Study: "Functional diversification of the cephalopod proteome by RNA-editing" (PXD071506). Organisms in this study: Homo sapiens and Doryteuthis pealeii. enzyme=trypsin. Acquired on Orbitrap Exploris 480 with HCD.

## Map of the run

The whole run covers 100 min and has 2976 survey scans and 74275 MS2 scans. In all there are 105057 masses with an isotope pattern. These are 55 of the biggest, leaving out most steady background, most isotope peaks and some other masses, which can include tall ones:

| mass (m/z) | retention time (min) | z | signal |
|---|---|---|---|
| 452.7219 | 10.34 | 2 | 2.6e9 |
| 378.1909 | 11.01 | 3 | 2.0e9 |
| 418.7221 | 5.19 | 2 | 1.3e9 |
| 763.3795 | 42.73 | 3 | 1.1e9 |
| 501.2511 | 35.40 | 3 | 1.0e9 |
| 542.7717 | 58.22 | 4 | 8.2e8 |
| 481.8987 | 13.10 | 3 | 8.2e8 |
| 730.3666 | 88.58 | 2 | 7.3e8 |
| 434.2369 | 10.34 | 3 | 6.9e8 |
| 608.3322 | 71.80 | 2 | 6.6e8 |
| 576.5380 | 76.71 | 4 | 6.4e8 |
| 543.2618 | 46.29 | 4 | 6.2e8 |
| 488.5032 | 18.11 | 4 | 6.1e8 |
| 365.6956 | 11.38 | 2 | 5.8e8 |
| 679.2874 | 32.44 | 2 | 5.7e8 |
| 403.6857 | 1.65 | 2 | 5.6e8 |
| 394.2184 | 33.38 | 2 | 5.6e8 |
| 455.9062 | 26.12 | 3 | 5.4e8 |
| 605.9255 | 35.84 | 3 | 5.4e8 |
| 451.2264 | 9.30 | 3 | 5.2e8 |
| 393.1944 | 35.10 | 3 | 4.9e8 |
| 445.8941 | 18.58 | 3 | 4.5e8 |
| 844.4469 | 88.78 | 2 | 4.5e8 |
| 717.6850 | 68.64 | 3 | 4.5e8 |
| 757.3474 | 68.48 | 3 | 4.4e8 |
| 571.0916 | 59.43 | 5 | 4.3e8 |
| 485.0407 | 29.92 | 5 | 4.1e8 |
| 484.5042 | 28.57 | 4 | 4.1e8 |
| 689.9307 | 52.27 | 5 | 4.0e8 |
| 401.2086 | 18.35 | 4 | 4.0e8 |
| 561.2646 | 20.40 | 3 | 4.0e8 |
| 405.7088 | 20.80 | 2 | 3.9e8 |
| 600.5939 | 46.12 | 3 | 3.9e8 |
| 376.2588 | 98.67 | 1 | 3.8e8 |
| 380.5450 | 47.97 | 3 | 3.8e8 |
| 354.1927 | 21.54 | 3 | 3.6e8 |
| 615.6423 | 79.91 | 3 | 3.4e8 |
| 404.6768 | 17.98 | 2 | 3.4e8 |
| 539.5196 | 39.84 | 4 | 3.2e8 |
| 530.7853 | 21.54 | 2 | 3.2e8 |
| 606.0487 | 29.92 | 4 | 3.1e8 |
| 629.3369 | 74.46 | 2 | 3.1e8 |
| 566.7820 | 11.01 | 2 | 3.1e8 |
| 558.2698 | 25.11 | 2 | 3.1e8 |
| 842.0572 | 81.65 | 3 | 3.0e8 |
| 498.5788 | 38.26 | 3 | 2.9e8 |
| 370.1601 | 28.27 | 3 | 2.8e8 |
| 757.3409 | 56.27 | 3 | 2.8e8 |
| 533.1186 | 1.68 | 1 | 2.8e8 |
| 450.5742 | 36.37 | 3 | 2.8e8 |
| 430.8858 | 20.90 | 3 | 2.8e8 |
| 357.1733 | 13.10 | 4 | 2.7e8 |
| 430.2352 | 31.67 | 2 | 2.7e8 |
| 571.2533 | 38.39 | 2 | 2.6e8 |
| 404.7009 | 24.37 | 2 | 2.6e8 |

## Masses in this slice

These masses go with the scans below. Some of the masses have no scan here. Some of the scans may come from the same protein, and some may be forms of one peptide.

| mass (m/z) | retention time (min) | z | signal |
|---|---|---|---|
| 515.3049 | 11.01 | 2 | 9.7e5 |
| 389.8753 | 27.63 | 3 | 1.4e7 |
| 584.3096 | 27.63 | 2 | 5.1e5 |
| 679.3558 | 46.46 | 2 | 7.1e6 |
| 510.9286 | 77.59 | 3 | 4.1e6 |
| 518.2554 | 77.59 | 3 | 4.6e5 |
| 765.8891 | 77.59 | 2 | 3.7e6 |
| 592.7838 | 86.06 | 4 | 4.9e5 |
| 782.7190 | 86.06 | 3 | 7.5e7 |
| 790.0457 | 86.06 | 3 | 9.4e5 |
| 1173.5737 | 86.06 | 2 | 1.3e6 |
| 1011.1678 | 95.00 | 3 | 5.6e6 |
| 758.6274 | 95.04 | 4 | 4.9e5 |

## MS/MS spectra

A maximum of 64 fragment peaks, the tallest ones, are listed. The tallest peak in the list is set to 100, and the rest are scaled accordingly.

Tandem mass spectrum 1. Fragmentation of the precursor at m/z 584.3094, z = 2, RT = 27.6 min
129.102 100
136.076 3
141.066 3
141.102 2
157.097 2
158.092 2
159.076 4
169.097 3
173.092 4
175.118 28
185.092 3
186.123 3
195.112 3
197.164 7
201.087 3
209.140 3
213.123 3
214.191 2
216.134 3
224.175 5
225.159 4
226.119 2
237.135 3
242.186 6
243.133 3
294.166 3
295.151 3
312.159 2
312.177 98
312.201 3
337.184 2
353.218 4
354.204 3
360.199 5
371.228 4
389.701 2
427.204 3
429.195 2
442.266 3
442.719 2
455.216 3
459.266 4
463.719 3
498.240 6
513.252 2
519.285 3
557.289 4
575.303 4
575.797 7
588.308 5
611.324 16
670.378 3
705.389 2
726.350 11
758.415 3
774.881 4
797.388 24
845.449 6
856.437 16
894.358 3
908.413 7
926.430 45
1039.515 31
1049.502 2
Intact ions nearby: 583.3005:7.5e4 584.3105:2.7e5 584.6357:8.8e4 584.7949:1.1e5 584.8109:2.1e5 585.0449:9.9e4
What it could be:
1. KLEADLADHR (99%)
Ion assignments:
175.118: y1
312.177: y2
427.204: y3
498.240: y4
611.324: y5
726.350: y6
797.388: y7
926.430: y8
463.719: y8 2+
1039.515: y9
242.186: b2
371.228: b3
442.266: b4
557.289: b5
670.378: b6
856.437: b8
158.092: y1-NH3
294.166: y2-H2O
295.151: y2-NH3
908.413: y8-H2O
224.175: b2-H2O
225.159: b2-NH3
353.218: b3-H2O
354.204: b3-NH3
214.191: a2
575.303: prec-H2O 2+
575.797: prec-NH3 2+
173.092: internal EA-CO
201.087: internal EA
243.133: internal LE
429.195: internal LEAD

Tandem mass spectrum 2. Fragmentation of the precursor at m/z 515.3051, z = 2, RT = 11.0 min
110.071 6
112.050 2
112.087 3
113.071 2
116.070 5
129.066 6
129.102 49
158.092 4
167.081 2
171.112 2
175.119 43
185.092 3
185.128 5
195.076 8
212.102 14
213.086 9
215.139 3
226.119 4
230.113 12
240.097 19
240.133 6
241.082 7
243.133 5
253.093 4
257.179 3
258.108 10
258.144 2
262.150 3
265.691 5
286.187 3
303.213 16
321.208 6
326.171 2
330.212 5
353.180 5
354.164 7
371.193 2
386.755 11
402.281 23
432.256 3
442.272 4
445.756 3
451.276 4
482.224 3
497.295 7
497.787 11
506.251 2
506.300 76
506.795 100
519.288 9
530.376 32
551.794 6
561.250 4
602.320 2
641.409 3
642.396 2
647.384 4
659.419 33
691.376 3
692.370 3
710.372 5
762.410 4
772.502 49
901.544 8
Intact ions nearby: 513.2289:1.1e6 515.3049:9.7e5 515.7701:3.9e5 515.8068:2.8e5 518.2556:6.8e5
What it could be:
1. QELEKVKR (99%)
Ion assignments:
175.119: y1
303.213: y2
402.281: y3
530.376: y4
265.691: y4 2+
659.419: y5
330.212: y5 2+
772.502: y6
386.755: y6 2+
901.544: y7
451.276: y7 2+
258.108: b2
371.193: b3
158.092: y1-NH3
286.187: y2-NH3
257.179: y4-NH3 2+
641.409: y5-H2O
642.396: y5-NH3
321.208: y5-H2O 2+
442.272: y7-H2O 2+
240.097: b2-H2O
241.082: b2-NH3
353.180: b3-H2O
354.164: b3-NH3
482.224: b4-H2O
710.372: b6-NH3
230.113: a2
506.300: prec-H2O 2+
506.795: prec-NH3 2+
215.139: internal EL-CO
240.133: internal EK-H2O
243.133: internal EL
258.144: internal EK
112.087: imm(R-NH3)

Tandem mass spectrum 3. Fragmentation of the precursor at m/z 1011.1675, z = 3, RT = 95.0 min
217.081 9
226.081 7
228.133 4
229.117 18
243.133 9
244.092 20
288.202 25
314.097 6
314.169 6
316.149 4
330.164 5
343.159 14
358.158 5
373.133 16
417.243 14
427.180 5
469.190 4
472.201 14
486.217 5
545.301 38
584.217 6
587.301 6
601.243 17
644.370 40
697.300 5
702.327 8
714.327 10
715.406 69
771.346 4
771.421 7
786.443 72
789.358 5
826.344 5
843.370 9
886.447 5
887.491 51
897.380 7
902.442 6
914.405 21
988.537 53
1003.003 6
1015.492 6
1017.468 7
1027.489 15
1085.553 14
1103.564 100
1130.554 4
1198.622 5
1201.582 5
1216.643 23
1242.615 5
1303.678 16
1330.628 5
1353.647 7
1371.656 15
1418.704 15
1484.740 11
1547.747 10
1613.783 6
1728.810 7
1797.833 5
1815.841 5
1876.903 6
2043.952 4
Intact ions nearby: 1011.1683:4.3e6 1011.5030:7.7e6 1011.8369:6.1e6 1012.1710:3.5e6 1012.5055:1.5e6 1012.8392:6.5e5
What it could be:
1. DLNEELEALKSELEDSLDTTAAVQELR (99%)
Ion assignments:
288.202: y2
417.243: y3
545.301: y4
644.370: y5
715.406: y6
786.443: y7
887.491: y8
988.537: y9
1103.564: y10
1216.643: y11
1303.678: y12
1418.704: y13
1547.747: y14
1876.903: y17
1003.003: y18 2+
229.117: b2
343.159: b3
472.201: b4
601.243: b5
714.327: b6
843.370: b7
914.405: b8
1027.489: b9
1242.615: b11
1371.656: b12
1484.740: b13
1613.783: b14
1728.810: b15
1815.841: b16
2043.952: b18
1085.553: y10-H2O
584.217: b5-NH3
697.300: b6-NH3
826.344: b7-NH3
897.380: b8-NH3
1353.647: b12-H2O
1797.833: b16-H2O
217.081: internal SE
226.081: internal NE-H2O
228.133: internal LN
243.133: internal EL
244.092: internal NE
314.169: internal LEA
316.149: internal DSL
330.164: internal SEL
358.158: internal LED
373.133: internal NEE
486.217: internal LNEE

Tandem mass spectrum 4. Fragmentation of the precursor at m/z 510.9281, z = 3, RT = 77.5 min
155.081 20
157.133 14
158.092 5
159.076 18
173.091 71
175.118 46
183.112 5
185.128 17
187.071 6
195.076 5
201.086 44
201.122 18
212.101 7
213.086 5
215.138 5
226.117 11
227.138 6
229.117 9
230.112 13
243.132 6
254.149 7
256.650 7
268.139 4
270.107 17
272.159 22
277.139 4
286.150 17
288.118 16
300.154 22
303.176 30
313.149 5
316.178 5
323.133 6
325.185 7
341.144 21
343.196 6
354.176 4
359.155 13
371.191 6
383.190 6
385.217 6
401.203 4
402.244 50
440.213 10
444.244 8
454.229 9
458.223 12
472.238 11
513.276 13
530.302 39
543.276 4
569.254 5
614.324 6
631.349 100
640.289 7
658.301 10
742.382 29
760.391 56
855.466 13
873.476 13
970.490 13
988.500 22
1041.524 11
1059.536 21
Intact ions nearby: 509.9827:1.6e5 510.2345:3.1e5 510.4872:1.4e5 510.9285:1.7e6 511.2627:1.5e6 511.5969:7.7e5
What it could be:
1. AESALADLETQVQR (99%)
Ion assignments:
175.118: y1
303.176: y2
402.244: y3
530.302: y4
631.349: y5
316.178: y5 2+
760.391: y6
873.476: y7
988.500: y8
1059.536: y9
201.086: b2
288.118: b3
359.155: b4
472.238: b5
543.276: b6
658.301: b7
158.092: y1-NH3
286.150: y2-NH3
385.217: y3-NH3
513.276: y4-NH3
614.324: y5-NH3
742.382: y6-H2O
855.466: y7-H2O
970.490: y8-H2O
1041.524: y9-H2O
270.107: b3-H2O
341.144: b4-H2O
454.229: b5-H2O
640.289: b7-H2O
173.091: a2
444.244: a5
157.133: internal AL-CO
159.076: internal SA
185.128: internal AL
187.071: internal AD
201.122: internal DL-CO
212.101: internal TQ-H2O
215.138: internal LE-CO
229.117: internal DL
230.112: internal TQ
243.132: internal LE
254.149: internal SAL-H2O
272.159: internal SAL
300.154: internal LAD
343.196: internal SALA
371.191: internal ALAD
401.203: internal ESAL
458.223: internal ETQV

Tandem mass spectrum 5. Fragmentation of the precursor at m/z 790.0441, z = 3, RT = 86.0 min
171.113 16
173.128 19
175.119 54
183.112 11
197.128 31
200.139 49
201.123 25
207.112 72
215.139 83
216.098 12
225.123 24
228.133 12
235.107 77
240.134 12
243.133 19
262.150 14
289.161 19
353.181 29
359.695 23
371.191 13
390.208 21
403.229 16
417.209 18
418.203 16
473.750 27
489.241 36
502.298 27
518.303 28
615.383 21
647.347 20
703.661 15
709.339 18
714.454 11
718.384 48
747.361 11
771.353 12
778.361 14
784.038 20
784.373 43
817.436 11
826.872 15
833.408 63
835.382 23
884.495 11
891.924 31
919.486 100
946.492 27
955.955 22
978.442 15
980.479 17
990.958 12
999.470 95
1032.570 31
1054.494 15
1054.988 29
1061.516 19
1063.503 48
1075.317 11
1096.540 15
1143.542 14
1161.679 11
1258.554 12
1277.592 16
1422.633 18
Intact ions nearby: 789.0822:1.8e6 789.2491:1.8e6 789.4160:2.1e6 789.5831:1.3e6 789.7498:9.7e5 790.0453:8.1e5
What it could be:
1. ELQSQIQELSEDLDAEKQSR plus a sodium ion in place of a proton (+21.982 Da), site not determined (90%)
Ion assignments:
175.119: y1
262.150: y2
390.208: y3
518.303: y4
647.347: y5
718.384: y6
359.695: y6 2+
833.408: y7
417.209: y7 2+
946.492: y8
473.750: y8 2+
1061.516: y9
1277.592: y11
771.353: y13 2+
835.382: y14 2+
891.924: y15 2+
955.955: y16 2+
999.470: y17 2+
1063.503: y18 2+
709.339: y18 3+
243.133: b2
371.191: b3
978.442: b8
1422.633: b12
826.872: y14-NH3 2+
990.958: y17-NH3 2+
1054.494: y18-H2O 2+
1054.988: y18-NH3 2+
225.123: b2-H2O
353.181: b3-H2O
215.139: a2
784.038: prec-H2O 3+
784.373: prec-NH3 3+
173.128: internal LS-CO
183.112: internal LS-H2O
201.123: internal LS
216.098: internal QS

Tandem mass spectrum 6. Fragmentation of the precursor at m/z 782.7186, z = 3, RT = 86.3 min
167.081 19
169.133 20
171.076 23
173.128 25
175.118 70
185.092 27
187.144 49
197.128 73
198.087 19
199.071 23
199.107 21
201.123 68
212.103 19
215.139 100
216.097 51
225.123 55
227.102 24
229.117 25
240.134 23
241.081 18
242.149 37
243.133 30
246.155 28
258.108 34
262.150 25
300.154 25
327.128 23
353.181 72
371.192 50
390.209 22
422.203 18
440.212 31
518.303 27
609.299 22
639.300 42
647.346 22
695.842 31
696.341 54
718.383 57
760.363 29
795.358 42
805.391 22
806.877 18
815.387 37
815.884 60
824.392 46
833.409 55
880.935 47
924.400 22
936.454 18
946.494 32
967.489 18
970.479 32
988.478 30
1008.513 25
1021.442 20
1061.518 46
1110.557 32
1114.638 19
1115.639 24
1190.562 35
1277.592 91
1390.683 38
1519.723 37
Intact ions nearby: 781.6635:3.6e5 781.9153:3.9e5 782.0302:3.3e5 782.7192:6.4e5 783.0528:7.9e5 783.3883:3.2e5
Against scan 5, the neutral mass is about 21.98 Da lighter. Recurring here: that scan's y3, y4, y5, y6, y7, y8, y9 and y11. Shifted by that mass, divided by the ion's charge: scan 5's y13 2+ to 760.363, y14 2+ to 824.392, y15 2+ to 880.935, y17 2+ to 988.478.
What it could be:
1. ELQSQIQELSEDLDAEKQSR (99%)
Ion assignments:
175.118: y1
262.150: y2
390.209: y3
518.303: y4
647.346: y5
718.383: y6
833.409: y7
946.494: y8
1061.518: y9
1190.562: y10
1277.592: y11
639.300: y11 2+
1390.683: y12
695.842: y12 2+
1519.723: y13
760.363: y13 2+
824.392: y14 2+
880.935: y15 2+
988.478: y17 2+
243.133: b2
371.192: b3
815.884: y14-NH3 2+
936.454: y16-NH3 2+
225.123: b2-H2O
353.181: b3-H2O
440.212: b4-H2O
215.139: a2
173.128: internal LS-CO
198.087: internal QS-H2O
201.123: internal LS
216.097: internal QS
229.117: internal DL
242.149: internal LQ
258.108: internal QE
300.154: internal LDA

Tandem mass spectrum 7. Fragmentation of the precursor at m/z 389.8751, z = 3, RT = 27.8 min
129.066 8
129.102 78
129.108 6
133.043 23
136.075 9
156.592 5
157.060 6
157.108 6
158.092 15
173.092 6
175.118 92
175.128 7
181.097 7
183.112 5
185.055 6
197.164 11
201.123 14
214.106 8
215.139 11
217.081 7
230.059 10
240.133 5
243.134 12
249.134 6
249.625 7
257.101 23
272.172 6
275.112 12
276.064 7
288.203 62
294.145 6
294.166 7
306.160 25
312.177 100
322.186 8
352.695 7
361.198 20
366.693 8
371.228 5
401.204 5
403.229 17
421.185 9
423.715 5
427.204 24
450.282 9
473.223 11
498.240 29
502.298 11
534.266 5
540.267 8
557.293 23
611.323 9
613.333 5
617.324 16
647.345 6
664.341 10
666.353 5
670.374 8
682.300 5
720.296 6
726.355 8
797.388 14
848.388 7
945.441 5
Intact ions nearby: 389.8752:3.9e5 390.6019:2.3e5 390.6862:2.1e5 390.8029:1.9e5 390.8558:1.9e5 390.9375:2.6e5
Same neutral mass as scan 1, in a different charge state and at about the same time. The peaks in common include scan 1's b6, y1, y2, y3, y4, y5, y6 and y7.
What it could be:
1. KLEADLADHR (99%)
Ion assignments:
175.118: y1
312.177: y2
156.592: y2 2+
427.204: y3
214.106: y3 2+
498.240: y4
249.625: y4 2+
611.323: y5
726.355: y6
797.388: y7
371.228: b3
557.293: b5
670.374: b6
157.108: y1-H2O
158.092: y1-NH3
294.166: y2-H2O
540.267: b5-NH3

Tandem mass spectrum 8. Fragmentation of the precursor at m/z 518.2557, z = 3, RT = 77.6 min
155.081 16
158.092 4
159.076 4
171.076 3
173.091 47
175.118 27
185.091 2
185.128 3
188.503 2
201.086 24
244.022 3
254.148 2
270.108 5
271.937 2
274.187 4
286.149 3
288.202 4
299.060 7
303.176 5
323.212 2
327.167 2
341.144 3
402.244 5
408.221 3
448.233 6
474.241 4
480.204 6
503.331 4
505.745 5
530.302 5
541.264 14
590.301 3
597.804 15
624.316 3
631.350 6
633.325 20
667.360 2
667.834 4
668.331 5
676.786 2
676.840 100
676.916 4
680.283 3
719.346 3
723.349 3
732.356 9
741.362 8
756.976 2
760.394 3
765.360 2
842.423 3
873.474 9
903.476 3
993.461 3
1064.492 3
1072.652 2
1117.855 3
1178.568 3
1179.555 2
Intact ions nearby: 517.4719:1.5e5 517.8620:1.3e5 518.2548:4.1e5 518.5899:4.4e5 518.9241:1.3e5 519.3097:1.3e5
Against scan 4, the neutral mass is about 21.98 Da heavier. Shared peaks include scan 4's b2, y1, y2, y3, y4, y5, y6 and y7. Moved by the same mass: scan 4's b7 to 680.283.
What it could be:
1. AESALADLETQVQR with a sodium ion in place of a proton (+21.982 Da) (unlocalised) (90%)
Ion assignments:
175.118: y1
303.176: y2
402.244: y3
530.302: y4
631.350: y5
760.394: y6
873.474: y7
505.745: y8 2+
541.264: y9 2+
597.804: y10 2+
633.325: y11 2+
676.840: y12 2+
741.362: y13 2+
201.086: b2
680.283: b7
158.092: y1-NH3
286.149: y2-NH3
993.461: y8-NH3
1064.492: y9-NH3
624.316: y11-H2O 2+
667.834: y12-H2O 2+
668.331: y12-NH3 2+
732.356: y13-H2O 2+
270.108: b3-H2O
341.144: b4-H2O
173.091: a2
159.076: internal SA
185.128: internal AL

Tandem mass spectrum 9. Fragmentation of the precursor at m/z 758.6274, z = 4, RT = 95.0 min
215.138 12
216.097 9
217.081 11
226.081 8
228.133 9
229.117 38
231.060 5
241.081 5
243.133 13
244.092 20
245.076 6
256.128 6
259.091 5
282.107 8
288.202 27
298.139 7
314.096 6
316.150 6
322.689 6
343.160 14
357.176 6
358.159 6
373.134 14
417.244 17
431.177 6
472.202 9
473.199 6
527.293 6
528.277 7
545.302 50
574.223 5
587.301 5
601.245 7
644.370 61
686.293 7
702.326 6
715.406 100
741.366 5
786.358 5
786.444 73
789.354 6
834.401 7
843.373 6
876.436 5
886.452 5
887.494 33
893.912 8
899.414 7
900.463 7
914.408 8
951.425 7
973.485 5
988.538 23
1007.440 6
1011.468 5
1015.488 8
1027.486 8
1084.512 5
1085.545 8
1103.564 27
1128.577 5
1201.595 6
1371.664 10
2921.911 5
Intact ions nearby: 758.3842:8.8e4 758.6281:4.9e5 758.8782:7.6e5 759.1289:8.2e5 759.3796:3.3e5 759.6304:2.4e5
The same neutral mass as scan 3, at another charge and at about the same time. Shared peaks include that scan's y3, y4, y5, y6, y7, y8, y9 and y10.
What it could be:
1. DLNEELEALKSELEDSLDTTAAVQELR (99%)
Ion assignments:
288.202: y2
417.244: y3
545.302: y4
644.370: y5
322.689: y5 2+
715.406: y6
786.444: y7
887.494: y8
988.538: y9
1103.564: y10
229.117: b2
343.160: b3
472.202: b4
601.245: b5
843.373: b7
914.408: b8
1027.486: b9
1371.664: b12
527.293: y4-H2O
528.277: y4-NH3
1085.545: y10-H2O
899.414: b16-H2O 2+
215.138: internal EL-CO
216.097: internal NE-CO
217.081: internal SE
226.081: internal NE-H2O
228.133: internal LN
241.081: internal EE-H2O
243.133: internal EL
244.092: internal NE
245.076: internal ED
259.091: internal EE
298.139: internal DSL-H2O
316.150: internal DSL
357.176: internal LNE
358.159: internal LED
373.134: internal NEE
431.177: internal DSLD

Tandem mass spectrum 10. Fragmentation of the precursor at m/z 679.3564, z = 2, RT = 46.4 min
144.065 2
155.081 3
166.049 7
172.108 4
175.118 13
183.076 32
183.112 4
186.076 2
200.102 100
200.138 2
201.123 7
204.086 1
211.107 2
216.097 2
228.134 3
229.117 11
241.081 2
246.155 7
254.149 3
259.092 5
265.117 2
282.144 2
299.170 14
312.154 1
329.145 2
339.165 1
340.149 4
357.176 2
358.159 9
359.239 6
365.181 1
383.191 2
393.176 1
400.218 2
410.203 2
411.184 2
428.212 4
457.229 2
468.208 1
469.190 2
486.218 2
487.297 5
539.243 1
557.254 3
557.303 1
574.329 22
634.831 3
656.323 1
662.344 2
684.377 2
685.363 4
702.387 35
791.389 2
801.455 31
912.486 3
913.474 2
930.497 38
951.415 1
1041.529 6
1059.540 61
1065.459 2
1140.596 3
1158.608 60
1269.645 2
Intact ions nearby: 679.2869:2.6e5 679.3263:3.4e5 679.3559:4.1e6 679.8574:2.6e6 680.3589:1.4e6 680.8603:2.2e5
What it could be:
1. AQVEEVQSQLAR (99%)
Ion assignments:
175.118: y1
246.155: y2
359.239: y3
487.297: y4
574.329: y5
702.387: y6
801.455: y7
930.497: y8
1059.540: y9
1158.608: y10
200.102: b2
299.170: b3
428.212: b4
557.254: b5
656.323: b6
557.303: y5-NH3
684.377: y6-H2O
685.363: y6-NH3
912.486: y8-H2O
913.474: y8-NH3
1041.529: y9-H2O
1140.596: y10-H2O
1269.645: y11-NH3
634.831: y11-H2O 2+
183.076: b2-NH3
282.144: b3-NH3
410.203: b4-H2O
411.184: b4-NH3
539.243: b5-H2O
172.108: a2
400.218: a4
200.138: internal QV-CO
201.123: internal VE-CO
211.107: internal VE-H2O
216.097: internal QS
228.134: internal QV
229.117: internal VE
241.081: internal EE-H2O
259.092: internal EE
339.165: internal QVE-H2O
340.149: internal VEE-H2O
357.176: internal QVE
358.159: internal VEE
457.229: internal VEEV
486.218: internal QVEE
Likely interfering peptide: YENC(+57.02)ETISGER, 2+, precursor 679.29. Ions: y6 662.344, y7 791.389, y8 951.415, y9 1065.459

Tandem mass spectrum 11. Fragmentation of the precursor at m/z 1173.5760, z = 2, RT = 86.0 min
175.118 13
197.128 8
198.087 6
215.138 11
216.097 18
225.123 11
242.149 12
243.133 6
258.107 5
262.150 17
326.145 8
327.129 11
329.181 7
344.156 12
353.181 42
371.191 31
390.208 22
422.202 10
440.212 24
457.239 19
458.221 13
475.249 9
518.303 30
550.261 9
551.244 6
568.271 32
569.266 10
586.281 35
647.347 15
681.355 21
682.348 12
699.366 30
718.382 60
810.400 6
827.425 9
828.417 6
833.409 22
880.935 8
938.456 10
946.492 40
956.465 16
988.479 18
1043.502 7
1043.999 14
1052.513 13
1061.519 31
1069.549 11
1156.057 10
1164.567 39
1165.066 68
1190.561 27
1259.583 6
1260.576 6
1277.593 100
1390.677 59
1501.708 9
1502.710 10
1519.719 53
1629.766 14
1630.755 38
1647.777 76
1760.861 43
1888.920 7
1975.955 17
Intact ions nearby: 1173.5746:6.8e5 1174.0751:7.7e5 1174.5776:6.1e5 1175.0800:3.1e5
The same neutral mass as scan 6, in a different charge state and at about the same time. Shared peaks include scan 6's y8, y9, y10, y11, y12, y13, y15 2+ and y17 2+.
What it could be:
1. ELQSQIQELSEDLDAEKQSR (99%)
Ion assignments:
175.118: y1
262.150: y2
390.208: y3
518.303: y4
647.347: y5
718.382: y6
833.409: y7
946.492: y8
1061.519: y9
1190.561: y10
1277.593: y11
1390.677: y12
1519.719: y13
1647.777: y14
1760.861: y15
880.935: y15 2+
1888.920: y16
1975.955: y17
988.479: y17 2+
1052.513: y18 2+
243.133: b2
371.191: b3
458.221: b4
586.281: b5
699.366: b6
827.425: b7
956.465: b8
1069.549: b9
1043.502: y9-H2O
1259.583: y11-H2O
1260.576: y11-NH3
1501.708: y13-H2O
1629.766: y14-H2O
1630.755: y14-NH3
1043.999: y18-NH3 2+
225.123: b2-H2O
353.181: b3-H2O
440.212: b4-H2O
568.271: b5-H2O
681.355: b6-H2O
810.400: b7-NH3
938.456: b8-H2O
215.138: a2
1164.567: prec-H2O 2+
1165.066: prec-NH3 2+
198.087: internal QS-H2O
216.097: internal QS
242.149: internal LQ
258.107: internal QE
326.145: internal QSQ-H2O
329.181: internal LQS
344.156: internal QSQ
457.239: internal LQSQ
1502.710: y13-H2O isotope

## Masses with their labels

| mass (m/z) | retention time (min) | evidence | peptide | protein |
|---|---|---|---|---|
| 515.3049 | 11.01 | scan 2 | QELEKVKR | Non-muscle myosin II heavy chain (Q8SWQ7) |
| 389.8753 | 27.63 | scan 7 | KLEADLADHR | Non-muscle myosin II heavy chain (Q8SWQ7) |
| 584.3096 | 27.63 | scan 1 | KLEADLADHR | Non-muscle myosin II heavy chain (Q8SWQ7) |
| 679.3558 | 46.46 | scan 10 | AQVEEVQSQLAR | Non-muscle myosin II heavy chain (Q8SWQ7) |
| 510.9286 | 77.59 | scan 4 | AESALADLETQVQR | Non-muscle myosin II heavy chain (Q8SWQ7) |
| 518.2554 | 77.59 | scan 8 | AESALADLETQVQR with a sodium ion in place of a proton (+21.982 Da) (unlocalised) | Non-muscle myosin II heavy chain (Q8SWQ7) |
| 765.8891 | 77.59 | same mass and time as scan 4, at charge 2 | AESALADLETQVQR | Non-muscle myosin II heavy chain (Q8SWQ7) |
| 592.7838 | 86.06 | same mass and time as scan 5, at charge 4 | ELQSQIQELSEDLDAEKQSR plus a sodium ion in place of a proton (+21.982 Da), site not determined | Non-muscle myosin II heavy chain (Q8SWQ7) |
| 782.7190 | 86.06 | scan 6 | ELQSQIQELSEDLDAEKQSR | Non-muscle myosin II heavy chain (Q8SWQ7) |
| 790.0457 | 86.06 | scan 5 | ELQSQIQELSEDLDAEKQSR with a sodium ion in place of a proton (+21.982 Da); the site is not settled | Non-muscle myosin II heavy chain (Q8SWQ7) |
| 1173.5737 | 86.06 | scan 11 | ELQSQIQELSEDLDAEKQSR | Non-muscle myosin II heavy chain (Q8SWQ7) |
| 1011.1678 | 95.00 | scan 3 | DLNEELEALKSELEDSLDTTAAVQELR | Non-muscle myosin II heavy chain (Q8SWQ7) |
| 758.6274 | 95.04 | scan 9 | DLNEELEALKSELEDSLDTTAAVQELR | Non-muscle myosin II heavy chain (Q8SWQ7) |

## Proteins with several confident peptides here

- Scans 1, 2, 3, 4, 5, 6, 7, 8, 9, 10 and 11: 6 peptides of Non-muscle myosin II heavy chain (Q8SWQ7, Doryteuthis pealeii). These scans cover residues 1033-1046, 1052-1069, 1077-1088, 1116-1135 and 1144-1170 of its 1964 residues.